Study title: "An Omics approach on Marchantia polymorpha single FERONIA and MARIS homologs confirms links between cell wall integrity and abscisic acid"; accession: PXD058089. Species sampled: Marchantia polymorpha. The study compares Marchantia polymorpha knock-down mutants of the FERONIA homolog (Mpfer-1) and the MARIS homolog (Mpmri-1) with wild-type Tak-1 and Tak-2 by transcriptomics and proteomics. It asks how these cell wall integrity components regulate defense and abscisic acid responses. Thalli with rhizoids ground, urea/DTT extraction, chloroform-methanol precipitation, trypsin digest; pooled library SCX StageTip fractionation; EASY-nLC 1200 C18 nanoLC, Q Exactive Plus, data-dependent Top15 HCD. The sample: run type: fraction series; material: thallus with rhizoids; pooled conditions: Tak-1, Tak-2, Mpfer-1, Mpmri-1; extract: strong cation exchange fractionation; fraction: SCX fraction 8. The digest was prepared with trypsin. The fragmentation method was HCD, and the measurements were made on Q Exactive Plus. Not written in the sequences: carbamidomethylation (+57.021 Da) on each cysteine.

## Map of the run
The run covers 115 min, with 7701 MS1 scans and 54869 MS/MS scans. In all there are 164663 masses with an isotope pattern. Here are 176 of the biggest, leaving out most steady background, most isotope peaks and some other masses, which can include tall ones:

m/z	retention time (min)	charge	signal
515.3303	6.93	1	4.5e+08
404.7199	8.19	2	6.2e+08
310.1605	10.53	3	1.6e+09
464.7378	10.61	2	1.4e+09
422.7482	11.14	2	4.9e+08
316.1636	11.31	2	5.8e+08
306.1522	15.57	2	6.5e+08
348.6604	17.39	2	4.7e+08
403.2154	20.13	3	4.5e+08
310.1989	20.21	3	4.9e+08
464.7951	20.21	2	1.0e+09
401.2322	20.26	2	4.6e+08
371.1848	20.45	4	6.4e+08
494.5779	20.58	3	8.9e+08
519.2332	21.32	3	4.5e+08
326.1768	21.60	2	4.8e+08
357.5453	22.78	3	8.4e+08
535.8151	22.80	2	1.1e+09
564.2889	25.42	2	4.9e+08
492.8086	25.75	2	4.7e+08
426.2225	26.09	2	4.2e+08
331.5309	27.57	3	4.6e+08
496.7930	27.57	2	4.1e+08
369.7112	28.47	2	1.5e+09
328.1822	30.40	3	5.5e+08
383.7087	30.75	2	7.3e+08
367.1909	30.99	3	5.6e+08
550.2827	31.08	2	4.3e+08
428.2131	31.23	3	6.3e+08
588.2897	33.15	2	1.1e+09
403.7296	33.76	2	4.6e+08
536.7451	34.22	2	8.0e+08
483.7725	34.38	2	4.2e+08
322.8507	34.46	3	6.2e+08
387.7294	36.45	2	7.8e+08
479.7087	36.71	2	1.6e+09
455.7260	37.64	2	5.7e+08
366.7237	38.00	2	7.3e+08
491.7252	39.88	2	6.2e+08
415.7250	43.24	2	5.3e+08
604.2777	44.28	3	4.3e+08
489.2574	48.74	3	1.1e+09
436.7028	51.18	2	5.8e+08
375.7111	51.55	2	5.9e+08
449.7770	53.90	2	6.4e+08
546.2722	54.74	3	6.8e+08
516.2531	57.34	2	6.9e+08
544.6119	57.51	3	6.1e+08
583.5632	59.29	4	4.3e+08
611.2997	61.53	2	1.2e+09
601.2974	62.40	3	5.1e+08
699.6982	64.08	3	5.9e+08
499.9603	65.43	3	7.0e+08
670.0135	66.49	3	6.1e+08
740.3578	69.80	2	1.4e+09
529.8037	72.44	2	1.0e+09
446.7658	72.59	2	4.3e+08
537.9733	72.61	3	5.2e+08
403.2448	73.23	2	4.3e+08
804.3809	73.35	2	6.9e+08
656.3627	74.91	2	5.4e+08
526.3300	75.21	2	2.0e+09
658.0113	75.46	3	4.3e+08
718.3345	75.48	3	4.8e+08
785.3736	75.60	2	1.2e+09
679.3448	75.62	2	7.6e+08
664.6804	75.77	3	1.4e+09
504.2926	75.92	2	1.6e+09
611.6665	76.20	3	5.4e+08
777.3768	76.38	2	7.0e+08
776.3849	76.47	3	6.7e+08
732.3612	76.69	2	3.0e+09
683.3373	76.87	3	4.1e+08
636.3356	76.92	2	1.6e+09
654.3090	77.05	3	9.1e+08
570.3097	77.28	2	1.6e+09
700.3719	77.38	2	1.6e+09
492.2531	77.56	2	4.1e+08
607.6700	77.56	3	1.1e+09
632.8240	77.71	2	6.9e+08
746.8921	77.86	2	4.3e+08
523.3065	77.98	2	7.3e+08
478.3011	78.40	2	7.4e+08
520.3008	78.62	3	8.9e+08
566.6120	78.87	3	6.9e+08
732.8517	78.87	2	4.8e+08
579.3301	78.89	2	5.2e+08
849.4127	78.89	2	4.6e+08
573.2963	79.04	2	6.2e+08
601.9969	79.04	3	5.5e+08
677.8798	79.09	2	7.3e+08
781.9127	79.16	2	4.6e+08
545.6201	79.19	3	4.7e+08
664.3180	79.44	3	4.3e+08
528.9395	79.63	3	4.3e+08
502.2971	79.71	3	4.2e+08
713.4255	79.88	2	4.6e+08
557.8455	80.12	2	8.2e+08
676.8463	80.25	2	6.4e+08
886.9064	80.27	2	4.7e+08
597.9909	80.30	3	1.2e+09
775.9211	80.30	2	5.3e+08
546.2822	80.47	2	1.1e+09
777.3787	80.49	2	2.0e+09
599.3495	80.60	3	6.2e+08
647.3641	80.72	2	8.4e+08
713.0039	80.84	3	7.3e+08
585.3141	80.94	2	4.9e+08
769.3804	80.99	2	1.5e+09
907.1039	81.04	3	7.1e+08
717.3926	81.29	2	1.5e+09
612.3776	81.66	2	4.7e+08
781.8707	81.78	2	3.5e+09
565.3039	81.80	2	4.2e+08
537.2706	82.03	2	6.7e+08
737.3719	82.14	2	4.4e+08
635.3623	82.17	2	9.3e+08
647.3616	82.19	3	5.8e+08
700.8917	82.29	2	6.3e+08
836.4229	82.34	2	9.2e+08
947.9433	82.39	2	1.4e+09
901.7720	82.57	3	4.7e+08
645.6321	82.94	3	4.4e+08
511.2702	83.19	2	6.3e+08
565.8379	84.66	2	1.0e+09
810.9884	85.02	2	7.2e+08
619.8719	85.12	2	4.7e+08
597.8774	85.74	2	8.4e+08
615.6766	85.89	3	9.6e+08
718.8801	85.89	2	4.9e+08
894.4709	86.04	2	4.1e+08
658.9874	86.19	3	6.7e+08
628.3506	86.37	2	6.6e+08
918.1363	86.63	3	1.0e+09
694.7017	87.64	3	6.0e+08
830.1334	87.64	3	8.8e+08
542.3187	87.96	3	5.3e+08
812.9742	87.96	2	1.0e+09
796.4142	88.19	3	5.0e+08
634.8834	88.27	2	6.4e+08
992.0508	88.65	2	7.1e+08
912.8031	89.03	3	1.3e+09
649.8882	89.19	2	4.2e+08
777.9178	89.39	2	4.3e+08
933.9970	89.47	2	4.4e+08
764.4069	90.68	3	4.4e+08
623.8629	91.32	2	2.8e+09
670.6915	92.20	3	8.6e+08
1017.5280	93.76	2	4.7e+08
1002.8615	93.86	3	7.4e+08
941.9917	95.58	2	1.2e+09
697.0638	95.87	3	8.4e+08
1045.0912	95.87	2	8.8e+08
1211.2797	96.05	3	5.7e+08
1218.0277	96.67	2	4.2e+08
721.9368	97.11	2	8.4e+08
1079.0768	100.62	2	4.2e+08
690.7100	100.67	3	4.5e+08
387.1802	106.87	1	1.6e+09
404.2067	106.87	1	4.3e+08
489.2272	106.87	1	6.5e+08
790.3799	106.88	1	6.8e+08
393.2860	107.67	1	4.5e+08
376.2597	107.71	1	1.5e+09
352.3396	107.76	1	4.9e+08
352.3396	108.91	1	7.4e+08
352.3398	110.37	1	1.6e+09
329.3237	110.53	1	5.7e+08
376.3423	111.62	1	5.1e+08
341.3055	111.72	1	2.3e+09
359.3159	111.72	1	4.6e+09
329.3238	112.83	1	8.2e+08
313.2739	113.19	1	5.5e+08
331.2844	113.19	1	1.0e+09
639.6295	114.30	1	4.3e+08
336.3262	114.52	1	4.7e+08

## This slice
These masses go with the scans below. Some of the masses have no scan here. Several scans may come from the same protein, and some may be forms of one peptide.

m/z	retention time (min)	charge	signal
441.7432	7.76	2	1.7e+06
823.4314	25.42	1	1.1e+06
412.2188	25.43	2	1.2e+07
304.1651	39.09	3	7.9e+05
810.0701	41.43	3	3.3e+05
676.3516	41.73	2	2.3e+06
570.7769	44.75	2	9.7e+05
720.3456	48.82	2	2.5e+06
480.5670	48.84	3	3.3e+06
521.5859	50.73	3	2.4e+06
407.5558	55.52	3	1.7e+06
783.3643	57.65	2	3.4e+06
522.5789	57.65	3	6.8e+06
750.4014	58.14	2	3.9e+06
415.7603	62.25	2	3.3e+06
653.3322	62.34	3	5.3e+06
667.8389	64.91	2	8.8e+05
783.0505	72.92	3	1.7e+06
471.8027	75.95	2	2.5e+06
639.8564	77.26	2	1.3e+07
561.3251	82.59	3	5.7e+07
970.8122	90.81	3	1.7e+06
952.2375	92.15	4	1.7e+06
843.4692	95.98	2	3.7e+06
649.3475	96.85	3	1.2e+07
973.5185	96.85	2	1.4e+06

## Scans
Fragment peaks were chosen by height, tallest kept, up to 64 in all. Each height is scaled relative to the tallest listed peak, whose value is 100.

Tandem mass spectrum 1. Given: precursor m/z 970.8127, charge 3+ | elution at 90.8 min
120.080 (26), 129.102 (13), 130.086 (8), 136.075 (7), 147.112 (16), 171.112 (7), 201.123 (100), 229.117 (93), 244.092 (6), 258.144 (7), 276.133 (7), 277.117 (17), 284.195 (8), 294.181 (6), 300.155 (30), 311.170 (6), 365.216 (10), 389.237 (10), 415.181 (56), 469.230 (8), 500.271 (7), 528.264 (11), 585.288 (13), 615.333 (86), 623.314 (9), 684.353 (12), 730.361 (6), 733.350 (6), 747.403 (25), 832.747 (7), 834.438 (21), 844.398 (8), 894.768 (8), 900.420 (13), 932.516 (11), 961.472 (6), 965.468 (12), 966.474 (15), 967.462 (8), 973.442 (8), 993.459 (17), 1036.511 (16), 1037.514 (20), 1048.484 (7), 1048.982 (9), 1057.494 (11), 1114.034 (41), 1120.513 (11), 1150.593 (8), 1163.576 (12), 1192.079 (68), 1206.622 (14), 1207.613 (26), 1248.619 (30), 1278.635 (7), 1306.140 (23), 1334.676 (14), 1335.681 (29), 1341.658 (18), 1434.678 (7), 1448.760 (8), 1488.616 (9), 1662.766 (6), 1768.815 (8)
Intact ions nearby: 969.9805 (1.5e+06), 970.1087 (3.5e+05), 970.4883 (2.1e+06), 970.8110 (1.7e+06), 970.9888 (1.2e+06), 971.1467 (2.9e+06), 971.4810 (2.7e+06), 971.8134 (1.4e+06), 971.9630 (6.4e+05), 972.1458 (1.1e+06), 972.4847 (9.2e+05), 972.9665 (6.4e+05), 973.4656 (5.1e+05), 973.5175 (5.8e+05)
Call: DLADLGVLQWHLDADKFENDPELEK
Chance of being right: 99%
From: Acireductone dioxygenase (Mp_6g01620, A0AAF6BMG8)
Fragment ions: [(120.080, "imm. F"), (129.102, "y1-H2O"), (130.086, "y1-NH3"), (147.112, "y1"), (171.112, "int LG"), (201.123, "a2"), (229.117, "b2"), (244.092, "int EN"), (258.144, "y2-H2O"), (277.117, "int FE"), (300.155, "b3"), (389.237, "y3"), (415.181, "b4"), (469.230, "int PELE"), (500.271, "y4-H2O"), (528.264, "b5"), (585.288, "b6"), (615.333, "y5"), (684.353, "b7"), (730.361, "y6"), (844.398, "y7"), (894.768, "y23 3+"), (900.420, "y15 2+"), (973.442, "y8"), (993.459, "y16 2+"), (1048.484, "y17-H2O 2+"), (1048.982, "y17-NH3 2+"), (1057.494, "y17 2+"), (1114.034, "y18 2+"), (1120.513, "y9"), (1163.576, "y19 2+"), (1192.079, "y20 2+"), (1248.619, "b11"), (1306.140, "y22 2+"), (1341.658, "y23 2+"), (1434.678, "y12"), (1662.766, "y14")]

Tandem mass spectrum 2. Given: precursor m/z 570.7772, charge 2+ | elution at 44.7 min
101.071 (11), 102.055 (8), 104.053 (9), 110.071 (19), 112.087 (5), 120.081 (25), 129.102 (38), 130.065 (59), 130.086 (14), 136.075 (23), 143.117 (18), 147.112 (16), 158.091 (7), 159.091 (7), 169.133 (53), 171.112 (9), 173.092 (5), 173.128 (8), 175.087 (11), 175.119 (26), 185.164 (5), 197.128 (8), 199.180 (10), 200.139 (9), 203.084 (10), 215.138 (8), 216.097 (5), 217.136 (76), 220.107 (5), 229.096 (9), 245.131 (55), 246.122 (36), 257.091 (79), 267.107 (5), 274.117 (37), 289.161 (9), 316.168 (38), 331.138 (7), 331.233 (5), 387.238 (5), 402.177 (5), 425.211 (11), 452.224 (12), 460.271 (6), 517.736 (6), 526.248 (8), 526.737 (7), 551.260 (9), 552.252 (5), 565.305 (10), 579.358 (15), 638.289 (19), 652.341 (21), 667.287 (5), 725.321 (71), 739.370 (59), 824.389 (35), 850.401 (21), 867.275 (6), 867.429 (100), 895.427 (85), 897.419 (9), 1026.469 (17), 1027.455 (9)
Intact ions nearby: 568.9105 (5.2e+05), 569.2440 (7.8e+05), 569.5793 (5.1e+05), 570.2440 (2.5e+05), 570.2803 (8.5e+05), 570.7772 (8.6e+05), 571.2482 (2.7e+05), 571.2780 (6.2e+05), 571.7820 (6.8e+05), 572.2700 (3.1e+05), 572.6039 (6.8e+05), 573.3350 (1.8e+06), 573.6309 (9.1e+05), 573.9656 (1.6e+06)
Call: IMAVSSSMASR as its M+1 isotope
Chance of being right: 90%
From: UDP-glucose:glycoprotein glucosyltransferase (AXG93_3678s1030, A0A176WAF0)
Fragment ions: [(104.053, "imm. M"), (112.087, "imm. R-NH3"), (158.091, "y1-NH3"), (175.119, "y1"), (217.136, "a2"), (245.131, "b2"), (316.168, "b3"), (551.260, "y5"), (638.289, "y6"), (725.321, "y7"), (824.389, "y8"), (895.427, "y9"), (1026.469, "y10")]

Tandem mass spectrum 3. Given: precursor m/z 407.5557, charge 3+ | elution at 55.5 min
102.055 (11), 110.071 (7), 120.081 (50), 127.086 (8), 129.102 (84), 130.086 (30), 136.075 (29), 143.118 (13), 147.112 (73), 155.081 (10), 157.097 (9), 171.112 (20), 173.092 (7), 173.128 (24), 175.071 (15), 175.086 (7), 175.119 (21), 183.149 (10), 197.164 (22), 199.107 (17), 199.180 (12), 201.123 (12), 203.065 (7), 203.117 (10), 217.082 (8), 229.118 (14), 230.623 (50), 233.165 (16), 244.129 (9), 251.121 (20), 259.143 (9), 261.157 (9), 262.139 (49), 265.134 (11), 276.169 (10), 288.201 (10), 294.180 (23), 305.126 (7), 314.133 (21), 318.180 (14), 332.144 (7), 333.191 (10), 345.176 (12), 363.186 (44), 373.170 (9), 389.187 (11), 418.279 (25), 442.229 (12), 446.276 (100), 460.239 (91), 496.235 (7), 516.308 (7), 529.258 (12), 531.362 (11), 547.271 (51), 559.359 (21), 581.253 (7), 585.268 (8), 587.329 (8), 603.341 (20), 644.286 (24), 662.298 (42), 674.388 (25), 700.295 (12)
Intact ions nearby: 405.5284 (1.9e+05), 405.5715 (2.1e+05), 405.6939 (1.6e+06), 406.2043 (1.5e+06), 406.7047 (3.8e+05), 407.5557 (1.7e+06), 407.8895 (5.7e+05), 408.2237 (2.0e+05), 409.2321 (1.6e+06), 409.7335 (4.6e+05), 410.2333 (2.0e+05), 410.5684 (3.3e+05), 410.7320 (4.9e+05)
Call: KFGLLDSPTDK
Chance of being right: 99%
From: Uncharacterized protein (AXG93_4491s1000, A0A176WQC3)
Fragment ions: [(120.081, "imm. F"), (129.102, "y1-H2O"), (130.086, "y1-NH3"), (143.118, "int GL-CO"), (147.112, "y1"), (171.112, "int GL"), (173.092, "y3-H2O 2+"), (175.071, "int DS-CO"), (199.107, "int PT"), (201.123, "int LD-CO"), (203.065, "int DS"), (217.082, "int TD"), (229.118, "int LD"), (230.623, "y4 2+"), (244.129, "y2-H2O"), (259.143, "b2-NH3"), (262.139, "y2"), (265.134, "y5-H2O 2+"), (276.169, "b2"), (314.133, "int PTD"), (318.180, "int FGL"), (333.191, "b3"), (345.176, "y3-H2O"), (363.186, "y3"), (418.279, "a4"), (442.229, "y4-H2O"), (446.276, "b4"), (460.239, "y4"), (529.258, "y5-H2O"), (531.362, "a5"), (547.271, "y5"), (559.359, "b5"), (644.286, "y6-H2O"), (662.298, "y6"), (674.388, "b6")]

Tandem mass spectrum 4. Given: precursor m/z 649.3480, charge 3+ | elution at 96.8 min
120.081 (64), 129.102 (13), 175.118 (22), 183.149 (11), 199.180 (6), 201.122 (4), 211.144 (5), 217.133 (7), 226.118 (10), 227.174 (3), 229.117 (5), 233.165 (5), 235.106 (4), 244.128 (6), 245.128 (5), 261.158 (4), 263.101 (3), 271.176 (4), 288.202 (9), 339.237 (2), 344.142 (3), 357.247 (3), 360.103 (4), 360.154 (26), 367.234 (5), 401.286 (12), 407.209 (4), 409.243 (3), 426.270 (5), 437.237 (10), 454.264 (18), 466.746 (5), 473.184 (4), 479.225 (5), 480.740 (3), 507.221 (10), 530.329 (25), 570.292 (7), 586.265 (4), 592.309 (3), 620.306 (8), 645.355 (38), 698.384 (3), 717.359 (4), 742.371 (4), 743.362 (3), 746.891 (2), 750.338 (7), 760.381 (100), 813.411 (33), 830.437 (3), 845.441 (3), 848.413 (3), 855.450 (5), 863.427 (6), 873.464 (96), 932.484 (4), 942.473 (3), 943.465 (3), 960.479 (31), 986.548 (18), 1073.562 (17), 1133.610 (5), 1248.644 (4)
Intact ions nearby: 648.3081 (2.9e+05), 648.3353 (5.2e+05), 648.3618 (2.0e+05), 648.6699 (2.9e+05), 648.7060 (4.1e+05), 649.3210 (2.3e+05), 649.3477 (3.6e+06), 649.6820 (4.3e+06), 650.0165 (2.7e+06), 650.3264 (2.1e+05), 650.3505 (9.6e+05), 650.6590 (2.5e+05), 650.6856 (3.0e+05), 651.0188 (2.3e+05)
Call: DKPIPFDFLLDDELIR
Chance of being right: 98%
From: Ribosome biogenesis protein WDR12 homolog (AXG93_1944s1030, A0A176VE62)
Fragment ions: [(120.081, "imm. F"), (175.118, "y1"), (183.149, "int PI-CO"), (199.180, "int LL-CO"), (201.122, "int LD-CO"), (211.144, "int PI"), (217.133, "int PF-CO"), (226.118, "b2-H2O"), (227.174, "int LL"), (229.117, "int LD"), (233.165, "int FL-CO"), (235.106, "int FD-CO"), (244.128, "b2"), (245.128, "int PF"), (261.158, "int FL"), (263.101, "int FD"), (271.176, "y2-NH3"), (288.202, "y2"), (339.237, "int KPI"), (344.142, "int LDD"), (360.103, "int DDE"), (360.154, "int PFD"), (401.286, "y3"), (407.209, "b7 2+"), (426.270, "a4"), (437.237, "y7 2+"), (454.264, "b4"), (473.184, "int LDDE"), (480.740, "b8 2+"), (507.221, "int PFDF"), (530.329, "y4"), (570.292, "int PIPFD"), (620.306, "int PFDFL"), (645.355, "y5"), (698.384, "b6"), (717.359, "int PIPFDF"), (742.371, "y6-H2O"), (746.891, "y12 2+"), (760.381, "y6"), (813.411, "b7"), (855.450, "y7-H2O"), (873.464, "y7"), (932.484, "a8"), (942.473, "b8-H2O"), (960.479, "b8"), (986.548, "y8"), (1073.562, "b9"), (1133.610, "y9"), (1248.644, "y10")]

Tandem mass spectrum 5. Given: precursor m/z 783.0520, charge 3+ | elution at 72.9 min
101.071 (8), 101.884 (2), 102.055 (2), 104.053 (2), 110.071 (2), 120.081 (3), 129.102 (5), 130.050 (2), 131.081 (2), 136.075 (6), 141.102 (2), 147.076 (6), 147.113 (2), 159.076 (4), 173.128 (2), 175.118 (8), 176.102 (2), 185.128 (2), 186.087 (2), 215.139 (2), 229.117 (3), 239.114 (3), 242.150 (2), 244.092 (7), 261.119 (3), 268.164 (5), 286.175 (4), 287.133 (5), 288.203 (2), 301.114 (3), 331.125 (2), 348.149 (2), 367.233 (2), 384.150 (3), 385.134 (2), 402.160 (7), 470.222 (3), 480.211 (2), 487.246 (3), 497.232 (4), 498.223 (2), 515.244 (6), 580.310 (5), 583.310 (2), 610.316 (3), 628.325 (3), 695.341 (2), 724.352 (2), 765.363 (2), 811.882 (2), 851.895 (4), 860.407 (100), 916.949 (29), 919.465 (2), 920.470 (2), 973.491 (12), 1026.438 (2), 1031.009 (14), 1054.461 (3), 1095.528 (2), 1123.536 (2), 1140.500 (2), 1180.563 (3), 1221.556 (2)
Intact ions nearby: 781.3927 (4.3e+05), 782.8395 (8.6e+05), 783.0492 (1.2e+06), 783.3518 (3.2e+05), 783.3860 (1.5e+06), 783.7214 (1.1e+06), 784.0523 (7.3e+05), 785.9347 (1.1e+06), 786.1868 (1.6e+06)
Call: TGQDLLPMNRPTAQEDEIYR
Chance of being right: 99%
From: RNA helicase (AXG93_731s1040, A0A176VQJ0)
Fragment ions: [(101.071, "imm. Q"), (102.055, "imm. E"), (104.053, "imm. M"), (131.081, "a2"), (136.075, "imm. Y"), (159.076, "b2"), (175.118, "y1"), (186.087, "int GQ"), (229.117, "int DL"), (244.092, "int QD"), (287.133, "b3"), (301.114, "int GQD"), (384.150, "b4-H2O"), (385.134, "b4-NH3"), (402.160, "b4"), (497.232, "b5-H2O"), (498.223, "b5-NH3"), (515.244, "b5"), (580.310, "y4"), (610.316, "b6-H2O"), (628.325, "b6"), (695.341, "y5"), (811.882, "y13 2+"), (851.895, "y14-NH3 2+"), (860.407, "y14 2+"), (916.949, "y15 2+"), (973.491, "y16 2+"), (1031.009, "y17 2+"), (1123.536, "y19 2+"), (1221.556, "y10")]

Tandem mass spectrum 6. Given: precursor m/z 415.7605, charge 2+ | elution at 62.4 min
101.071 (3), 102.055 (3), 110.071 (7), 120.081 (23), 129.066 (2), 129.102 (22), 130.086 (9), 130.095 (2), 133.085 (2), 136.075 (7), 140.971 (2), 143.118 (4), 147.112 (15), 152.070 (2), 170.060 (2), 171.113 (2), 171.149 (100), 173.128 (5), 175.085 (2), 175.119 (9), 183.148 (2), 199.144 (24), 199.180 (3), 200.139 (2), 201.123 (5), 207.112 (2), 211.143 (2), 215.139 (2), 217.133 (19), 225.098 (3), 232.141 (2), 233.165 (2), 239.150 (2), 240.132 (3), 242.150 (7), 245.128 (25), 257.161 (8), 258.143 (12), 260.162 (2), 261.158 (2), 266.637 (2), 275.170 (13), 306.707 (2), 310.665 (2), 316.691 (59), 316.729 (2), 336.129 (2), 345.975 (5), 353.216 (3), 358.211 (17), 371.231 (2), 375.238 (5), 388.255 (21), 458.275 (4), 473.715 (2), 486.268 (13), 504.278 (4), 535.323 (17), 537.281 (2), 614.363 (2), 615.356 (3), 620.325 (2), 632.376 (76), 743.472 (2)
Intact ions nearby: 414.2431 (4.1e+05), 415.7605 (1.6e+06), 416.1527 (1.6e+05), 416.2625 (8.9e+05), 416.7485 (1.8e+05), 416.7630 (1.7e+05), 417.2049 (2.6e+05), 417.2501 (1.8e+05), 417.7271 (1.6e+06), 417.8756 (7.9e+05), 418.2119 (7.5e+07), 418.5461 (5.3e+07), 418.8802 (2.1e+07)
Call: VVPFLQK
Chance of being right: 90%
From: UDP-glucose:glycoprotein glucosyltransferase (AXG93_3678s1030, A0A176WAF0)
Fragment ions: [(101.071, "imm. Q"), (120.081, "imm. F"), (129.102, "y1-H2O"), (130.086, "y1-NH3"), (147.112, "y1"), (171.149, "a2"), (199.144, "b2"), (217.133, "int PF-CO"), (233.165, "int FL-CO"), (242.150, "int LQ"), (245.128, "int PF"), (257.161, "y2-H2O"), (258.143, "y2-NH3"), (261.158, "int FL"), (275.170, "y2"), (316.691, "y5 2+"), (358.211, "int PFL"), (371.231, "y3-NH3"), (388.255, "y3"), (486.268, "int PFLQ"), (535.323, "y4"), (632.376, "y5")]

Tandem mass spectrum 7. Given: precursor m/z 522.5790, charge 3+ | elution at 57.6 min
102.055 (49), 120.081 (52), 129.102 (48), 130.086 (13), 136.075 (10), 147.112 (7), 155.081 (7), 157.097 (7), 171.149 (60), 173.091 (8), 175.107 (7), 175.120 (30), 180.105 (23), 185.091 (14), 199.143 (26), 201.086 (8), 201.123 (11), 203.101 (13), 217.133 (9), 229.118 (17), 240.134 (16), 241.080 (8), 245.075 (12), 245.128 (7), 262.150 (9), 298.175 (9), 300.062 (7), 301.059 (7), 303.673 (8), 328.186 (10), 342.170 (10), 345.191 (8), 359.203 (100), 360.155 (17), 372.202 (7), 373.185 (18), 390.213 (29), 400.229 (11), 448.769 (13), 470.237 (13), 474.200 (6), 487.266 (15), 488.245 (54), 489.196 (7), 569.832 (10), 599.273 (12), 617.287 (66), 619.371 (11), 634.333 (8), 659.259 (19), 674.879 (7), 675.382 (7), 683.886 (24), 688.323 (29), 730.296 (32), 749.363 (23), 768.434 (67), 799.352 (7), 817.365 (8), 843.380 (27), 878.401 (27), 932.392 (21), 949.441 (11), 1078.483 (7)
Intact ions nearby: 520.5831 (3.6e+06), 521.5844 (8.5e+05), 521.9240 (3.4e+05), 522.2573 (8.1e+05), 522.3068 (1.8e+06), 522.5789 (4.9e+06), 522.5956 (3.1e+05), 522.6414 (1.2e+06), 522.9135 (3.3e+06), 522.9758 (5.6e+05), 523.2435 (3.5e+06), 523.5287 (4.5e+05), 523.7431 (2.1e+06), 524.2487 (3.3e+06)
Call: KFNPFDEAEEPSR
Chance of being right: 99%
From: Uncharacterized protein (AXG93_4491s1000, A0A176WQC3)
Fragment ions: [(102.055, "imm. E"), (120.081, "imm. F"), (157.097, "int PS-CO"), (173.091, "int EA-CO"), (175.120, "y1"), (180.105, "y3 2+"), (185.091, "int PS"), (201.086, "int EA"), (217.133, "int PF-CO"), (245.075, "int DE"), (245.128, "int PF"), (262.150, "y2"), (359.203, "y3"), (360.155, "int PFD"), (372.202, "b3-H2O"), (373.185, "b3-NH3"), (390.213, "b3"), (470.237, "b4-NH3"), (474.200, "int NPFD"), (487.266, "b4"), (488.245, "y4"), (489.196, "int PFDE"), (599.273, "y5-H2O"), (617.287, "y5"), (634.333, "b5"), (688.323, "y6"), (749.363, "b6"), (799.352, "y7-H2O"), (817.365, "y7"), (878.401, "b7"), (932.392, "y8"), (949.441, "b8"), (1078.483, "b9")]

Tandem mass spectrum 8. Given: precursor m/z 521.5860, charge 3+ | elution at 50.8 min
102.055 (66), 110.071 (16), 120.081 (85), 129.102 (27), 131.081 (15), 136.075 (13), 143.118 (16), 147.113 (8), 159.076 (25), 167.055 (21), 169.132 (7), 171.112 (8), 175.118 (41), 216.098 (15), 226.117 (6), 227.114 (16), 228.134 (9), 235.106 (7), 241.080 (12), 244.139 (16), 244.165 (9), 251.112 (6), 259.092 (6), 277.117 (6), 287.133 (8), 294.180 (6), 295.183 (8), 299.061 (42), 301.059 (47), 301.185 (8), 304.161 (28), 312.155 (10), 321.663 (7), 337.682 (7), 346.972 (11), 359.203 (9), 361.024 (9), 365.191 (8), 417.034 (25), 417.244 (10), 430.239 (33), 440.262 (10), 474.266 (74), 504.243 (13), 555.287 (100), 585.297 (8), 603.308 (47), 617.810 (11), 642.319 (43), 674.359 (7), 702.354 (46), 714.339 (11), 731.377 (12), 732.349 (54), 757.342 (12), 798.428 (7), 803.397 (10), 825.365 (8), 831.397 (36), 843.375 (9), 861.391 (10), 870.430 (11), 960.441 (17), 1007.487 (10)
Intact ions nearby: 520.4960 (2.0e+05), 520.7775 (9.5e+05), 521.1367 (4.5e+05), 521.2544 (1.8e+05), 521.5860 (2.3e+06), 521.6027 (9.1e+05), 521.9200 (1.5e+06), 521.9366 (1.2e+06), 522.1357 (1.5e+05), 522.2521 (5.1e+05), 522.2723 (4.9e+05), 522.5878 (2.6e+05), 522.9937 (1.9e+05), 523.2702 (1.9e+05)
Call: SRPVDFEEEGIER
Chance of being right: 99%
From: RNA helicase (AXG93_731s1040, A0A176VQJ0)
Fragment ions: [(102.055, "imm. E"), (120.081, "imm. F"), (143.118, "int GI-CO"), (171.112, "int GI"), (175.118, "y1"), (227.114, "b2-NH3"), (241.080, "int EE-H2O"), (244.139, "b2"), (259.092, "int EE"), (277.117, "int FE"), (287.133, "y2-NH3"), (304.161, "y2"), (312.155, "int PVD"), (417.244, "y3"), (440.262, "b4"), (474.266, "y4"), (555.287, "b5"), (585.297, "y5-H2O"), (603.308, "y5"), (674.359, "a6"), (702.354, "b6"), (714.339, "y6-H2O"), (732.349, "y6"), (803.397, "a7"), (831.397, "b7"), (843.375, "y7-H2O"), (861.391, "y7"), (960.441, "b8")]
Probably mixed in: TGGIVQHLDPDAPSR (3+, m/z 521.60): b2 159.076, b3 216.098, y3 359.203, y4 430.239, y6 642.319, y7 757.342, y8 870.430, y9 1007.487

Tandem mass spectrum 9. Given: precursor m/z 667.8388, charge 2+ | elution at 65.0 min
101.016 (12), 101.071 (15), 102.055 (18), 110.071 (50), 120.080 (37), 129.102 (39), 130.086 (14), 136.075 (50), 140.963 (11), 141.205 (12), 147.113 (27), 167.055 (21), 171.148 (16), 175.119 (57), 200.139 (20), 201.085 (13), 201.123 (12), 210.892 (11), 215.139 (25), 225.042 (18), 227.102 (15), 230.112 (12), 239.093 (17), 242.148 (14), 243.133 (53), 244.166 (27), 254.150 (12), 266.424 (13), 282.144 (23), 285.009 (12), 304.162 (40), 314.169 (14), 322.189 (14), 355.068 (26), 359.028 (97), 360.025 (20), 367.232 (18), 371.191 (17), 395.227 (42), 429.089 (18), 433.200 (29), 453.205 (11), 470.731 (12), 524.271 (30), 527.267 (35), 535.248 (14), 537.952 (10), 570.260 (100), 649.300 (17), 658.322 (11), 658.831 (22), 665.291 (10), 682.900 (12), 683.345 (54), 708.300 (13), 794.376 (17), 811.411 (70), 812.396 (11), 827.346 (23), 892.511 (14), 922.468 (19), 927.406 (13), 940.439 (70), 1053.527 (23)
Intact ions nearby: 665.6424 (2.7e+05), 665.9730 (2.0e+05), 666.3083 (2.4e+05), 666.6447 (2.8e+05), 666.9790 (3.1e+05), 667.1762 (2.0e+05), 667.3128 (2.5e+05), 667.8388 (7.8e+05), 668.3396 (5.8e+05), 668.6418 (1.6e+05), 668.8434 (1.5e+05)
Call: [-17.0265]-QAVLEQIHEER
Chance of being right: 99%
From: UDP-glucose:glycoprotein glucosyltransferase (AXG93_3678s1030, A0A176WAF0)
Fragment ions: [(101.071, "imm. Q"), (102.055, "imm. E"), (110.071, "imm. H"), (175.119, "y1"), (215.139, "int LE-CO"), (242.148, "int QI"), (243.133, "int LE"), (254.150, "a3"), (282.144, "b3"), (304.162, "y2"), (367.232, "a4"), (371.191, "int LEQ"), (395.227, "b4"), (433.200, "y3"), (470.731, "y7 2+"), (524.271, "b5"), (527.267, "y8 2+"), (570.260, "y4"), (658.831, "p-H2O 2+"), (683.345, "y5"), (794.376, "y6-NH3"), (811.411, "y6"), (940.439, "y7"), (1053.527, "y8")]

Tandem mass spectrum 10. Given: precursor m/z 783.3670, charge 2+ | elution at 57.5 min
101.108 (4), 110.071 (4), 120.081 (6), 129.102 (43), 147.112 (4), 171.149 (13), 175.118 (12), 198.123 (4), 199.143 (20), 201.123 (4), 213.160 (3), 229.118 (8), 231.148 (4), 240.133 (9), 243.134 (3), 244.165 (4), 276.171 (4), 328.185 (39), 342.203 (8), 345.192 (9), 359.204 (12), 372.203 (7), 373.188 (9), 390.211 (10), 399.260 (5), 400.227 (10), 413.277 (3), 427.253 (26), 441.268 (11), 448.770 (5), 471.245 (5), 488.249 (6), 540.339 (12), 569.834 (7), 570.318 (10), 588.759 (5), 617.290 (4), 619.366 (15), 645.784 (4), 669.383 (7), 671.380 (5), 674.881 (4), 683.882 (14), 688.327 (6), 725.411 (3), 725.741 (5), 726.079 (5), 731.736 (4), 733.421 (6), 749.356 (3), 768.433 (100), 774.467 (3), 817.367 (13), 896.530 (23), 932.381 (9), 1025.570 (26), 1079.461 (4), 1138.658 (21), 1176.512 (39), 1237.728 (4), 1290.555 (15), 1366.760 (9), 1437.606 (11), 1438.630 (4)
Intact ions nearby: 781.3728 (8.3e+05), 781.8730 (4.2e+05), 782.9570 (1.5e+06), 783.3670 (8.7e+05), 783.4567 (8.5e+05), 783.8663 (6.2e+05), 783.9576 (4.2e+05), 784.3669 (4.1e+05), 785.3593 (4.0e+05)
Same neutral mass as scan 7, in a different charge state and at about the same time. Recurring here: that scan's b6, y1, y3, y4, y5, y6, y7 and y8.
Call: KFNPFDEAEEPSR
Chance of being right: 99%
From: Uncharacterized protein (AXG93_4491s1000, A0A176WQC3)
Fragment ions: [(101.108, "a1"), (120.081, "imm. F"), (175.118, "y1"), (276.171, "b2"), (359.204, "y3"), (372.203, "b3-H2O"), (373.188, "b3-NH3"), (390.211, "b3"), (488.249, "y4"), (588.759, "y10 2+"), (617.290, "y5"), (645.784, "y11 2+"), (688.327, "y6"), (749.356, "b6"), (817.367, "y7"), (932.381, "y8"), (1079.461, "y9"), (1176.512, "y10"), (1290.555, "y11"), (1437.606, "y12")]

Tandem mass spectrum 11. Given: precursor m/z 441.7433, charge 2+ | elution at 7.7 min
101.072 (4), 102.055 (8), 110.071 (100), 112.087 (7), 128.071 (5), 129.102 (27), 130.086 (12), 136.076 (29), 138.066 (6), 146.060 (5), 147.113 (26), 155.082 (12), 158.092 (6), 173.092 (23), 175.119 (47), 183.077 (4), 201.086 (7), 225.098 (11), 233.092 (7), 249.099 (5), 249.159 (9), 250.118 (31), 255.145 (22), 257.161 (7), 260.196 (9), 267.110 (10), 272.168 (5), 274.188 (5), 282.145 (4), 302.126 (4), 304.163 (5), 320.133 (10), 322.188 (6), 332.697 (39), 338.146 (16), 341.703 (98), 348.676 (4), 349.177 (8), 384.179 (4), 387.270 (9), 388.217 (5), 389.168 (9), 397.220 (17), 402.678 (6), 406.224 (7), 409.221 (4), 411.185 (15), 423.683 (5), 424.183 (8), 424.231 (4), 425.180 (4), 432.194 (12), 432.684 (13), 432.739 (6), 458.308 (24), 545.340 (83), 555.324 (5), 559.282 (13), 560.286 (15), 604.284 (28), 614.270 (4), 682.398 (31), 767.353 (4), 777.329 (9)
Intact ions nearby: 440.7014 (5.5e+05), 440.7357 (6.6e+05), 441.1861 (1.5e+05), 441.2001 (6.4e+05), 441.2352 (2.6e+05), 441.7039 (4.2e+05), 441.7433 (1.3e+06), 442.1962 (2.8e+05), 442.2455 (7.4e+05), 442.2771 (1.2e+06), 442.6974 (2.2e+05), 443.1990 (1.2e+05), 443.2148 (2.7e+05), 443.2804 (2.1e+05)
Call: AEHSAIVR
Chance of being right: 99%
From: UDP-glucose:glycoprotein glucosyltransferase (AXG93_3678s1030, A0A176WAF0)
Fragment ions: [(102.055, "imm. E"), (110.071, "imm. H"), (112.087, "imm. R-NH3"), (158.092, "y1-NH3"), (173.092, "a2"), (175.119, "y1"), (183.077, "b2-H2O"), (201.086, "b2"), (225.098, "int HS"), (249.099, "int EH-H2O"), (257.161, "y2-NH3"), (267.110, "int EH"), (274.188, "y2"), (320.133, "b3-H2O"), (332.697, "y6-H2O 2+"), (338.146, "b3"), (341.703, "y6 2+"), (387.270, "y3"), (397.220, "y7-H2O 2+"), (406.224, "y7 2+"), (409.221, "int HSAI"), (425.180, "b4"), (432.739, "p-H2O 2+"), (458.308, "y4"), (545.340, "y5"), (682.398, "y6")]

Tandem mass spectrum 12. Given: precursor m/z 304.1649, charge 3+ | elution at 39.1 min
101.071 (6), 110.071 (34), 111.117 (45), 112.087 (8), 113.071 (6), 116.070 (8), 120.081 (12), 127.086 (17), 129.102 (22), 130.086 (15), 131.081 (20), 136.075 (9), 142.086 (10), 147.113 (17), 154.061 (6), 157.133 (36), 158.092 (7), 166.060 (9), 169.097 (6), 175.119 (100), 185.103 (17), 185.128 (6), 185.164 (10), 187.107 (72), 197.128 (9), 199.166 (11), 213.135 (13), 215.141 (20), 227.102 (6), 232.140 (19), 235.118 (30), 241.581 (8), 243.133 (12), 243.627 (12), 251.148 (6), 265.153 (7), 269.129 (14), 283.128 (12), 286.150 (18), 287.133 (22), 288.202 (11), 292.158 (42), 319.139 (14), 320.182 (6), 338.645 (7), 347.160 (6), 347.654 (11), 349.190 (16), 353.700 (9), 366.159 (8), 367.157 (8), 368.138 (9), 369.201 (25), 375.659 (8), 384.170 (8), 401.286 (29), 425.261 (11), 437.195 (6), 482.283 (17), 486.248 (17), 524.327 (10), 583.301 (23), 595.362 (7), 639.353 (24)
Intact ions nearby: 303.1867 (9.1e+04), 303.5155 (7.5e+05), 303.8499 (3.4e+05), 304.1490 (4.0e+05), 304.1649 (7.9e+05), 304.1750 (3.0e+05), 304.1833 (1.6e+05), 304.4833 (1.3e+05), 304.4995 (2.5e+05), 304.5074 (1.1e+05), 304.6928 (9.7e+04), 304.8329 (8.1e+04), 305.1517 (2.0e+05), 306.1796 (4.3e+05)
Call: DVIPHMAK
Chance of being right: 95%
From: UDP-glucose:glycoprotein glucosyltransferase (AXG93_3678s1030, A0A176WAF0)
Fragment ions: [(110.071, "imm. H"), (129.102, "y1-H2O"), (130.086, "y1-NH3"), (147.113, "y1"), (187.107, "a2"), (243.627, "y4 2+"), (292.158, "y5 2+"), (349.190, "y3"), (366.159, "int PHM"), (437.195, "int PHMA"), (486.248, "y4"), (583.301, "y5")]

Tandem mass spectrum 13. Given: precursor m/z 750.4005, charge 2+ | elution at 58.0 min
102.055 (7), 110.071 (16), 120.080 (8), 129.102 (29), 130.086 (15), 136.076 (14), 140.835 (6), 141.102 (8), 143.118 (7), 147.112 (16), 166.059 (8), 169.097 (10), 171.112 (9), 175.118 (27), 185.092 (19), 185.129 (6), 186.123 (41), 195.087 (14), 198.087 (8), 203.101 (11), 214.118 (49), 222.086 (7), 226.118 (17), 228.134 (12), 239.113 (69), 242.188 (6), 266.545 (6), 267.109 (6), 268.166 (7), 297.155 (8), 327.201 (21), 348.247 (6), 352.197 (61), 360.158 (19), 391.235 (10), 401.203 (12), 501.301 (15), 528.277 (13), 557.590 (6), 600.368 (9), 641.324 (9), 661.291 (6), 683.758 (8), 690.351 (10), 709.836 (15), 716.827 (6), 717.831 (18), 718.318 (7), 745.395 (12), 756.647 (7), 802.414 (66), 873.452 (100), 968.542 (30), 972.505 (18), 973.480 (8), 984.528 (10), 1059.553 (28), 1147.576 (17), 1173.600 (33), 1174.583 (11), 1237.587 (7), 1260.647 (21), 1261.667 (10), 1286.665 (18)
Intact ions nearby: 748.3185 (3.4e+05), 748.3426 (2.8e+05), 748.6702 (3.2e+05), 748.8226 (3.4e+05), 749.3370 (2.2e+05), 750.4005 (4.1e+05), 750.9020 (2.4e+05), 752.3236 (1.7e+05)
Call: NVLNSVAGGGQSQLR
Chance of being right: 99%
From: UDP-glucose:glycoprotein glucosyltransferase (AXG93_3678s1030, A0A176WAF0)
Fragment ions: [(175.118, "y1"), (186.123, "a2"), (214.118, "b2"), (228.134, "int VAG"), (327.201, "b3"), (528.277, "b5"), (745.395, "y7"), (802.414, "y8"), (873.452, "y9"), (1059.553, "y11"), (1173.600, "y12")]

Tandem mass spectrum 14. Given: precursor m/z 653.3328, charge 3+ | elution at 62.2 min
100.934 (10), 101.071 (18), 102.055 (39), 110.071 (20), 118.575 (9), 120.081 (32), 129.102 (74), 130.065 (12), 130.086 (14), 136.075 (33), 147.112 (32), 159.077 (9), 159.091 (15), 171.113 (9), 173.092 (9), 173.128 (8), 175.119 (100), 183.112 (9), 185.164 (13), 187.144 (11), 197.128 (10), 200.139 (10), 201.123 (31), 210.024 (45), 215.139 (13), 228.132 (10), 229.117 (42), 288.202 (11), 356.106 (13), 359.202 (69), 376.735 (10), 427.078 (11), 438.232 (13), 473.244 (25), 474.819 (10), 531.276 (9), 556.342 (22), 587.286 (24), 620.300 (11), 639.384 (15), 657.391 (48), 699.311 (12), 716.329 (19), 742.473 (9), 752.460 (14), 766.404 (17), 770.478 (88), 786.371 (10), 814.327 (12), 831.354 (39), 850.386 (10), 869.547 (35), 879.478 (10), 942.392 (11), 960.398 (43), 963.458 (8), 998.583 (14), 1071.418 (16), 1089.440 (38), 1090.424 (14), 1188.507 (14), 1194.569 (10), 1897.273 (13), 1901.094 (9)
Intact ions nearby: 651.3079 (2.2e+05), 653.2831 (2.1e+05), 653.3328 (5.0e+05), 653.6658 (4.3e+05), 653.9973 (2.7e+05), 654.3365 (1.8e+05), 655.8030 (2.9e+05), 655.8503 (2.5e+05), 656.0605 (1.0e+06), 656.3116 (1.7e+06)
Call: KGLSGITIVEEDENNPSR
Chance of being right: 99%
From: RNA helicase (AXG93_731s1040, A0A176VQJ0)
Fragment ions: [(102.055, "imm. E"), (171.113, "int GL"), (173.128, "int LS-CO"), (175.119, "y1"), (183.112, "int LS-H2O"), (187.144, "int IT-CO"), (197.128, "int IT-H2O"), (201.123, "int LS"), (215.139, "int IT"), (229.117, "int VE"), (359.202, "y3"), (376.735, "b8-H2O 2+"), (473.244, "y4"), (556.342, "b6"), (587.286, "y5"), (639.384, "b7-H2O"), (657.391, "b7"), (716.329, "y6"), (752.460, "b8-H2O"), (770.478, "b8"), (814.327, "y7-NH3"), (831.354, "y7"), (869.547, "b9"), (942.392, "y8-H2O"), (960.398, "y8"), (998.583, "b10"), (1089.440, "y9"), (1188.507, "y10")]

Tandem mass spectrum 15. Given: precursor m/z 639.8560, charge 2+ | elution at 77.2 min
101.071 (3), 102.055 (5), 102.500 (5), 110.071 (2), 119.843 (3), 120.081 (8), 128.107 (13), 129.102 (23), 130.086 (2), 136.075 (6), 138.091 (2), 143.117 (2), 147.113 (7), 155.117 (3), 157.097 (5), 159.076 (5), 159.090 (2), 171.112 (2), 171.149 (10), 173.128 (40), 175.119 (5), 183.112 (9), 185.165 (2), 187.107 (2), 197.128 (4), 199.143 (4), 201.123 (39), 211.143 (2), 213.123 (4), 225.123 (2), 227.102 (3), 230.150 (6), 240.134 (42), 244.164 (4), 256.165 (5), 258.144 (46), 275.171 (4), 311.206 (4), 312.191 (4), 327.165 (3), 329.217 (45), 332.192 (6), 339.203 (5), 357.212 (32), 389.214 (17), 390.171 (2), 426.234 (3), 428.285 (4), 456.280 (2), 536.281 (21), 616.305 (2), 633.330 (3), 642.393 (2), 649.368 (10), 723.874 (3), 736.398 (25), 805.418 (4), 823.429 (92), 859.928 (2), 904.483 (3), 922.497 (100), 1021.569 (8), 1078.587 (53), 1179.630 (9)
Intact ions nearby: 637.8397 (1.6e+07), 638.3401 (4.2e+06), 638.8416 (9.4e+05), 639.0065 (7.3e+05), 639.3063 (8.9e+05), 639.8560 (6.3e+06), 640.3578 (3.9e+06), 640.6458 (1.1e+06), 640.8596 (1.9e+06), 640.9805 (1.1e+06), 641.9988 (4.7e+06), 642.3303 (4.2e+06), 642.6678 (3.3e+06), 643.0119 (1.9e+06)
Call: VTGVVSSLFGGGAK
Chance of being right: 99%
From: Uncharacterized protein (AXG93_4491s1000, A0A176WQC3)
Fragment ions: [(120.081, "imm. F"), (129.102, "y1-H2O"), (130.086, "y1-NH3"), (147.113, "y1"), (157.097, "int GV"), (159.076, "int TG"), (171.149, "int VV-CO"), (173.128, "a2"), (183.112, "b2-H2O"), (187.107, "int VS"), (199.143, "int VV"), (201.123, "b2"), (230.150, "a3"), (240.134, "b3-H2O"), (256.165, "int GVV"), (258.144, "b3"), (275.171, "y3"), (329.217, "a4"), (332.192, "y4"), (339.203, "b4-H2O"), (357.212, "b4"), (389.214, "y5"), (428.285, "a5"), (456.280, "b5"), (536.281, "y6"), (649.368, "y7"), (736.398, "y8"), (805.418, "y9-H2O"), (823.429, "y9"), (904.483, "y10-H2O"), (922.497, "y10"), (1021.569, "y11"), (1078.587, "y12"), (1179.630, "y13")]

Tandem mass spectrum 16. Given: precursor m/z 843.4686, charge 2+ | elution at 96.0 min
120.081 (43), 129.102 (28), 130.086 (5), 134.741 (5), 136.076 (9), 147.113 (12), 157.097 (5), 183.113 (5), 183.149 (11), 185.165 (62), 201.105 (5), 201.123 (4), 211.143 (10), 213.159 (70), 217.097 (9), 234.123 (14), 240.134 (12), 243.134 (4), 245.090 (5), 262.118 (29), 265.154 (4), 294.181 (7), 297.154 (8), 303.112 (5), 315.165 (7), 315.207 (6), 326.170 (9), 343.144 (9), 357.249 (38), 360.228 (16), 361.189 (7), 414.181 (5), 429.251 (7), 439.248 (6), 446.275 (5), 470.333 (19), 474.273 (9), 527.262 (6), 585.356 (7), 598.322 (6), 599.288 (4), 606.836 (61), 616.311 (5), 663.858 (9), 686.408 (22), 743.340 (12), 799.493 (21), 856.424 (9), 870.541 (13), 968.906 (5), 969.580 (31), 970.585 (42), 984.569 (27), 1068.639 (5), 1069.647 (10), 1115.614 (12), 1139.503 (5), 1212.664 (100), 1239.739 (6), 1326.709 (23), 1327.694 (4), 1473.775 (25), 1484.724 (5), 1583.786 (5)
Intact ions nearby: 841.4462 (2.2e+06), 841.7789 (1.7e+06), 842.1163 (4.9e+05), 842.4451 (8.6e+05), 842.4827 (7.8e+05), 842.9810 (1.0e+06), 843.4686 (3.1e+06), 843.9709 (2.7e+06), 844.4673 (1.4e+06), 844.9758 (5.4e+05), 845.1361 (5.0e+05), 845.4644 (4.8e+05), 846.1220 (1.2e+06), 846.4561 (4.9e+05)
Call: IVFNPMNAITDLPLK
Chance of being right: 99%
From: UDP-glucose:glycoprotein glucosyltransferase (AXG93_3678s1030, A0A176WAF0)
Fragment ions: [(120.081, "imm. F"), (129.102, "y1-H2O"), (130.086, "y1-NH3"), (147.113, "y1"), (183.149, "int LP-CO"), (185.165, "a2"), (211.143, "int LP"), (213.159, "b2"), (234.123, "int FN-CO"), (262.118, "int FN"), (326.170, "int DLP"), (343.144, "int NPM"), (357.249, "y3"), (360.228, "b3"), (361.189, "int VFN"), (414.181, "int PMNA"), (446.275, "a4"), (470.333, "y4"), (474.273, "b4"), (527.262, "int PMNAI"), (585.356, "y5"), (598.322, "y11-NH3 2+"), (606.836, "y11 2+"), (663.858, "y12 2+"), (686.408, "y6"), (799.493, "y7"), (984.569, "y9"), (1115.614, "y10"), (1212.664, "y11"), (1326.709, "y12"), (1473.775, "y13")]

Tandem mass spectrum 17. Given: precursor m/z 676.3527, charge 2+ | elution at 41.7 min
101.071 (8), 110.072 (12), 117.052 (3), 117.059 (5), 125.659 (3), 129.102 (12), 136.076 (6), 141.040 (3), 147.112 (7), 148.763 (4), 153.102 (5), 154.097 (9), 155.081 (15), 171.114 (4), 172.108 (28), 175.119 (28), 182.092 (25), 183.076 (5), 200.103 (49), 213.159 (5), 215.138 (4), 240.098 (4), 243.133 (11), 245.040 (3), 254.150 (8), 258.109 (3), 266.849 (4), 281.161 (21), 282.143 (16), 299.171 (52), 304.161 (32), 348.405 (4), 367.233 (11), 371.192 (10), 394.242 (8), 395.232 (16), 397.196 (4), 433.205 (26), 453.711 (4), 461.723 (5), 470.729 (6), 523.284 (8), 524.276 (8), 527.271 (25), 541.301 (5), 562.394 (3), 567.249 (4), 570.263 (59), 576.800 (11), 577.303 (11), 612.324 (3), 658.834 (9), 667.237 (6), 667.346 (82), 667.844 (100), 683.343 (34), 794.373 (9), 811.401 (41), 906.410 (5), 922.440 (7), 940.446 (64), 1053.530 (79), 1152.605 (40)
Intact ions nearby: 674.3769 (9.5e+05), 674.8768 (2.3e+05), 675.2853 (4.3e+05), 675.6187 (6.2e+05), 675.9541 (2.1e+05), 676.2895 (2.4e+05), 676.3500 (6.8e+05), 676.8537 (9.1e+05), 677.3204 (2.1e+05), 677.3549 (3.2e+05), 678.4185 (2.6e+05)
Compared with scan 9, this peptide measures about 17.03 Da heavier. Recurring here: that scan's y3, y4, y5, y6, y7, y7 2+, y8 and y8 2+. Shifted by that mass: that scan's b3 to 299.171, b5 to 541.301.
Call: QAVLEQIHEER
Chance of being right: 99%
From: UDP-glucose:glycoprotein glucosyltransferase (AXG93_3678s1030, A0A176WAF0)
Fragment ions: [(101.071, "a1"), (110.072, "imm. H"), (171.114, "int AV"), (172.108, "a2"), (175.119, "y1"), (182.092, "b2-H2O"), (183.076, "b2-NH3"), (200.103, "b2"), (213.159, "int VL"), (215.138, "int LE-CO"), (240.098, "int EQ-H2O"), (243.133, "int LE"), (258.109, "int EQ"), (281.161, "b3-H2O"), (282.143, "b3-NH3"), (299.171, "b3"), (304.161, "y2"), (371.192, "int LEQ"), (394.242, "b4-H2O"), (395.232, "b4-NH3"), (397.196, "y6-H2O 2+"), (433.205, "y3"), (461.723, "y7-H2O 2+"), (470.729, "y7 2+"), (523.284, "b5-H2O"), (524.276, "b5-NH3"), (527.271, "y8 2+"), (541.301, "b5"), (570.263, "y4"), (576.800, "y9 2+"), (577.303, "y9 2+ isotope"), (612.324, "y10 2+"), (667.346, "p-H2O 2+"), (667.844, "p-NH3 2+"), (683.343, "y5"), (794.373, "y6-NH3"), (811.401, "y6"), (922.440, "y7-H2O"), (940.446, "y7"), (1053.530, "y8"), (1152.605, "y9")]

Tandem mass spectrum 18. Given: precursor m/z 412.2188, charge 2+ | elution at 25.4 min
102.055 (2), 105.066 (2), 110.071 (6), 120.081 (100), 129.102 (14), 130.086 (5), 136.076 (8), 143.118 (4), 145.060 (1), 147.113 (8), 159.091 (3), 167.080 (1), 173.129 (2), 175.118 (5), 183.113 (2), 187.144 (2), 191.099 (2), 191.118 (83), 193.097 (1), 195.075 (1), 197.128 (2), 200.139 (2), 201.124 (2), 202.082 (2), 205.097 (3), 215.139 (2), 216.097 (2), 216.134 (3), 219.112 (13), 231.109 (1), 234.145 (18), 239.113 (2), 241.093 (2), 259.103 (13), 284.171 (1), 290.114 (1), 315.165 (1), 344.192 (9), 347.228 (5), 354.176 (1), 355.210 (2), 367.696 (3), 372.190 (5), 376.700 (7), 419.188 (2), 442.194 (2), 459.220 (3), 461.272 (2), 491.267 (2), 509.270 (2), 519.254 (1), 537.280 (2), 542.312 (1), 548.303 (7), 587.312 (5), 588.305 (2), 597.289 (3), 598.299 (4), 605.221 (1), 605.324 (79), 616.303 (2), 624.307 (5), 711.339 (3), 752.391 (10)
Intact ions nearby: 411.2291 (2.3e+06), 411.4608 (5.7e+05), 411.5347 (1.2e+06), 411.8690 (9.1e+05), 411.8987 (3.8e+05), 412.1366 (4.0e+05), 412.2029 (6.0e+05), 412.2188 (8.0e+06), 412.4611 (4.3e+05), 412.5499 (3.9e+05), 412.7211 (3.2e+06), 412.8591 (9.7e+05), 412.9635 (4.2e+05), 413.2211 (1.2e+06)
Call: AFGSNISK
Chance of being right: 99%
From: Uncharacterized protein (AXG93_4491s1000, A0A176WQC3)
Fragment ions: [(120.081, "imm. F"), (129.102, "y1-H2O"), (130.086, "y1-NH3"), (145.060, "int GS"), (147.113, "y1"), (173.129, "int IS-CO"), (183.113, "int IS-H2O"), (191.118, "a2"), (201.124, "int IS"), (202.082, "int SN"), (205.097, "int FG"), (216.134, "y2-H2O"), (219.112, "b2"), (234.145, "y2"), (241.093, "int GSN-H2O"), (259.103, "int GSN"), (315.165, "int SNI"), (347.228, "y3"), (367.696, "y7-H2O 2+"), (372.190, "int GSNI"), (376.700, "y7 2+"), (461.272, "y4"), (548.303, "y5"), (587.312, "y6-H2O"), (605.324, "y6"), (752.391, "y7")]

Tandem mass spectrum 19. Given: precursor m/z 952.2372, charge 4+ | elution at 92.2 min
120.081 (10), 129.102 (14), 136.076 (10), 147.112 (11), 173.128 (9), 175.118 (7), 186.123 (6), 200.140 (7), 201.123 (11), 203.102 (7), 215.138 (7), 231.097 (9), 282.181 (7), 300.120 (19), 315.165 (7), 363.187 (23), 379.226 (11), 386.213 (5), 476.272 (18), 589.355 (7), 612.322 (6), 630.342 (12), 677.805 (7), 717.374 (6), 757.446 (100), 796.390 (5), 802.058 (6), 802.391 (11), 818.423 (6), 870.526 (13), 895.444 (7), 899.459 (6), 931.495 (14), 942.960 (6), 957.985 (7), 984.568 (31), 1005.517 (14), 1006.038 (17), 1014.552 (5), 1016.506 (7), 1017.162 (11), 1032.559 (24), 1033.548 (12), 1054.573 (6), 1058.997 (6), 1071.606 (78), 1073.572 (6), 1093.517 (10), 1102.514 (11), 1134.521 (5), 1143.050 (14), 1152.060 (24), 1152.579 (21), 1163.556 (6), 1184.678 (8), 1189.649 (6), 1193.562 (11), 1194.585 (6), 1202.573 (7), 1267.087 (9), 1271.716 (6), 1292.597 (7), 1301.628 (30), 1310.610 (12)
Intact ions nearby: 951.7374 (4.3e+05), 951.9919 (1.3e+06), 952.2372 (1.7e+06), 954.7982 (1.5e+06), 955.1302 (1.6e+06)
Call: AKETTVSTLTPNEDDKALSDSVTESISNLPALLSEK as its M+2 isotope
Chance of being right: 99%
From: Uncharacterized protein (AXG93_4491s1000, A0A176WQC3)
Fragment ions: [(129.102, "y1-H2O"), (147.112, "y1"), (173.128, "int TV-CO"), (200.140, "b2"), (201.123, "int TV"), (203.102, "int TT"), (215.138, "int TL"), (231.097, "int ET"), (282.181, "int LPA"), (315.165, "int DKA"), (363.187, "y3"), (379.226, "y7 2+"), (476.272, "y4"), (589.355, "y5"), (630.342, "b6"), (717.374, "b7"), (757.446, "y7"), (802.058, "b23 3+"), (802.391, "b23 3+ isotope"), (818.423, "b8"), (870.526, "y8"), (931.495, "b9"), (957.985, "b18 2+"), (984.568, "y9"), (1014.552, "b10-H2O"), (1016.506, "b29 3+"), (1032.559, "b10"), (1054.573, "y10-NH3"), (1058.997, "b20 2+"), (1071.606, "y10"), (1093.517, "b21-H2O 2+"), (1102.514, "b21 2+"), (1143.050, "b22-H2O 2+"), (1152.060, "b22 2+"), (1184.678, "y11"), (1193.562, "b23-H2O 2+"), (1202.573, "b23 2+"), (1267.087, "b24 2+"), (1271.716, "y12"), (1301.628, "b25-H2O 2+"), (1310.610, "b25 2+")]

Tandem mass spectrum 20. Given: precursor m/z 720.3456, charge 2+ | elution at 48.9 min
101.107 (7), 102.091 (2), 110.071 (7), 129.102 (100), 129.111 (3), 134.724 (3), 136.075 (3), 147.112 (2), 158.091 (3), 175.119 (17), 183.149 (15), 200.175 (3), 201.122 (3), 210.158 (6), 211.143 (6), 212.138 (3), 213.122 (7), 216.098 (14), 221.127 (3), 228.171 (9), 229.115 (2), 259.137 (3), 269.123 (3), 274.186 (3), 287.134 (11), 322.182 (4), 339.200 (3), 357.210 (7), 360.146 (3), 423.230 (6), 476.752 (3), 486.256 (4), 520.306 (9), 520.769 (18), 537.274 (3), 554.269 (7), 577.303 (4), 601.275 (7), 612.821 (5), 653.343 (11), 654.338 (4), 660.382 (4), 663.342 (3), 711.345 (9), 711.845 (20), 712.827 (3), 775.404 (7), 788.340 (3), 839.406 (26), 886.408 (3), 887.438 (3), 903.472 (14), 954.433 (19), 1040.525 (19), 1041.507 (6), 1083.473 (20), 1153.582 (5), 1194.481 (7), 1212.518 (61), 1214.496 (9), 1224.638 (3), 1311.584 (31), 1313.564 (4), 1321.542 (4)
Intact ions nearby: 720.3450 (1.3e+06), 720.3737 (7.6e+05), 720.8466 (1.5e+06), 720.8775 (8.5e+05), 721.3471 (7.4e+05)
Call: KVEEDGEVMTFR
Chance of being right: 99%
From: UDP-glucose:glycoprotein glucosyltransferase (AXG93_3678s1030, A0A176WAF0)
Fragment ions: [(101.107, "a1"), (129.111, "imm. R"), (158.091, "y1-NH3"), (175.119, "y1"), (200.175, "a2"), (210.158, "b2-H2O"), (211.143, "b2-NH3"), (228.171, "b2"), (322.182, "y2"), (339.200, "b3-H2O"), (357.210, "b3"), (423.230, "y3"), (486.256, "b4"), (554.269, "y4"), (601.275, "b5"), (653.343, "y5"), (711.345, "p-H2O 2+"), (839.406, "y7"), (886.408, "b8"), (954.433, "y8"), (1083.473, "y9"), (1212.518, "y10"), (1311.584, "y11")]
Probably mixed in: NTALHQDCLLVR (2+, m/z 720.37): b2 216.098, y2 274.186, b3 287.134, b5 537.274, y5 660.382, y7 903.472, y8 1040.525

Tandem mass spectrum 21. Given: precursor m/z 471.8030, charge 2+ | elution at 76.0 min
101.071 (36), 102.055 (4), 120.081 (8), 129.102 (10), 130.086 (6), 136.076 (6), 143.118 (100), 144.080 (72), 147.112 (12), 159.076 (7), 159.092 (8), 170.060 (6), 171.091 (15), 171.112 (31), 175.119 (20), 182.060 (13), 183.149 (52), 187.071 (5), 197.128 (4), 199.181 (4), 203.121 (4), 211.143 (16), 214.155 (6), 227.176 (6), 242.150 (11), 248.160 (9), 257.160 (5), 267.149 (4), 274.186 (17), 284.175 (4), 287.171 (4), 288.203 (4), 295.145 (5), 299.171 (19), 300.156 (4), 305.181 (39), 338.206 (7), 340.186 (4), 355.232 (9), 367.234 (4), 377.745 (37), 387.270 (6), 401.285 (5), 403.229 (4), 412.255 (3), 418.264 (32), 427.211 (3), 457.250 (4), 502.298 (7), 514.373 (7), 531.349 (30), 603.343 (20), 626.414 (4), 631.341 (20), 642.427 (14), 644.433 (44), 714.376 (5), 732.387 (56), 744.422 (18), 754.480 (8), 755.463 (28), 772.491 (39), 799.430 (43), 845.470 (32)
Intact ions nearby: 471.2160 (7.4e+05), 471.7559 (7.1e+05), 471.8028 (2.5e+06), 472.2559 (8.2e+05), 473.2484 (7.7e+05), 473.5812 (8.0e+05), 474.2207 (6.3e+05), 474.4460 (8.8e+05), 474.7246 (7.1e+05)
Call: GLQLLLGTK
Chance of being right: 99%
From: UDP-glucose:glycoprotein glucosyltransferase (AXG93_3678s1030, A0A176WAF0)
Fragment ions: [(101.071, "imm. Q"), (129.102, "y1-H2O"), (130.086, "y1-NH3"), (143.118, "a2"), (147.112, "y1"), (159.076, "int GT"), (171.112, "b2"), (199.181, "int LL-CO"), (214.155, "int LQ-CO"), (227.176, "int LL"), (242.150, "int LQ"), (248.160, "y2"), (287.171, "y3-H2O"), (299.171, "b3"), (305.181, "y3"), (355.232, "int LQL"), (377.745, "y7-H2O 2+"), (412.255, "b4"), (418.264, "y4"), (531.349, "y5"), (644.433, "y6"), (754.480, "y7-H2O"), (755.463, "y7-NH3"), (772.491, "y7")]

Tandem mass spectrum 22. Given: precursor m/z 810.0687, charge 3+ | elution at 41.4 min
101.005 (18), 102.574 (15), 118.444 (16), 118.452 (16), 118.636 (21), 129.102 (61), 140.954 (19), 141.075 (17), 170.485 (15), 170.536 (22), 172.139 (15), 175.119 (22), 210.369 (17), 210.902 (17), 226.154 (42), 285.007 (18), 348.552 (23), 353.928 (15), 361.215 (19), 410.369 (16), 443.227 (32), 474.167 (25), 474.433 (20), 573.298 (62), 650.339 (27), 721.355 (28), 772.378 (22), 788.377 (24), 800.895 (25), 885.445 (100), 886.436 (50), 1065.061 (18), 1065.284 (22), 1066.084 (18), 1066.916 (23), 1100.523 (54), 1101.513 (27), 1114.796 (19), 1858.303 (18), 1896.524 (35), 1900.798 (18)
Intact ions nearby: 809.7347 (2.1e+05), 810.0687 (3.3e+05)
Call: no confident match

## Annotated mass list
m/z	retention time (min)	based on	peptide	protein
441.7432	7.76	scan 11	AEHSAIVR	UDP-glucose:glycoprotein glucosyltransferase (A0A176WAF0)
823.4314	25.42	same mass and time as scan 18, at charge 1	AFGSNISK	Uncharacterized protein (A0A176WQC3)
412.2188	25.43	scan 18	AFGSNISK	Uncharacterized protein (A0A176WQC3)
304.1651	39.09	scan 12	DVIPHMAK	UDP-glucose:glycoprotein glucosyltransferase (A0A176WAF0)
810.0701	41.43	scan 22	not assigned	-
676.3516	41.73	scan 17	QAVLEQIHEER	UDP-glucose:glycoprotein glucosyltransferase (A0A176WAF0)
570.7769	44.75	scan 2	IMAVSSSMASR as its M+1 isotope	UDP-glucose:glycoprotein glucosyltransferase (A0A176WAF0)
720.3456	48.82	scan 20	KVEEDGEVMTFR	UDP-glucose:glycoprotein glucosyltransferase (A0A176WAF0)
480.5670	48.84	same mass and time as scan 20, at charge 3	KVEEDGEVMTFR	UDP-glucose:glycoprotein glucosyltransferase (A0A176WAF0)
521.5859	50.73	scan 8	SRPVDFEEEGIER	RNA helicase (A0A176VQJ0)
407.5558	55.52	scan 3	KFGLLDSPTDK	Uncharacterized protein (A0A176WQC3)
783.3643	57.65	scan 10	KFNPFDEAEEPSR	Uncharacterized protein (A0A176WQC3)
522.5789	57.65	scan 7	KFNPFDEAEEPSR	Uncharacterized protein (A0A176WQC3)
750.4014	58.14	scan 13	NVLNSVAGGGQSQLR	UDP-glucose:glycoprotein glucosyltransferase (A0A176WAF0)
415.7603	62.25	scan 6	VVPFLQK	UDP-glucose:glycoprotein glucosyltransferase (A0A176WAF0)
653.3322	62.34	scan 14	KGLSGITIVEEDENNPSR	RNA helicase (A0A176VQJ0)
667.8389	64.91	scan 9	[-17.0265]-QAVLEQIHEER	UDP-glucose:glycoprotein glucosyltransferase (A0A176WAF0)
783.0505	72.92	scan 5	TGQDLLPMNRPTAQEDEIYR	RNA helicase (A0A176VQJ0)
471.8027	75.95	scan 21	GLQLLLGTK	UDP-glucose:glycoprotein glucosyltransferase (A0A176WAF0)
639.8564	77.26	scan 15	VTGVVSSLFGGGAK	Uncharacterized protein (A0A176WQC3)
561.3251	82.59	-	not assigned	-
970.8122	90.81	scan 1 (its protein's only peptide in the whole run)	DLADLGVLQWHLDADKFENDPELEK	Acireductone dioxygenase (A0AAF6BMG8) (rests on one peptide)
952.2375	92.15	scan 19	AKETTVSTLTPNEDDKALSDSVTESISNLPALLSEK as its M+2 isotope	Uncharacterized protein (A0A176WQC3)
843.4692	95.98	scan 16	IVFNPMNAITDLPLK	UDP-glucose:glycoprotein glucosyltransferase (A0A176WAF0)
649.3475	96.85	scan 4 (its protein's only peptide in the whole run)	DKPIPFDFLLDDELIR	Ribosome biogenesis protein WDR12 homolog (A0A176VE62) (rests on one peptide)
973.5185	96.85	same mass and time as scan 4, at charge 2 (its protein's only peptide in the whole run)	DKPIPFDFLLDDELIR	Ribosome biogenesis protein WDR12 homolog (A0A176VE62) (rests on one peptide)

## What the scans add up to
- Scans 2, 6, 9, 11, 12, 13, 16, 17, 20 and 21: 9 peptides of UDP-glucose:glycoprotein glucosyltransferase (AXG93_3678s1030, A0A176WAF0). These scans cover residues 323-334, 859-865, 917-927, 1004-1014, 1028-1035, 1075-1089, 1185-1193, 1321-1335 and 1385-1392 of its 1653 residues.
- Scans 3, 7, 10, 15, 18 and 19: 5 peptides of Uncharacterized protein (AXG93_4491s1000, A0A176WQC3). These scans cover residues 223-233, 319-326, 371-383, 706-741 and 799-812 of its 857 residues.
- Scans 5, 8 and 14: 3 peptides of RNA helicase (AXG93_731s1040, A0A176VQJ0). These scans cover residues 143-155, 402-421 and 435-452 of its 1281 residues.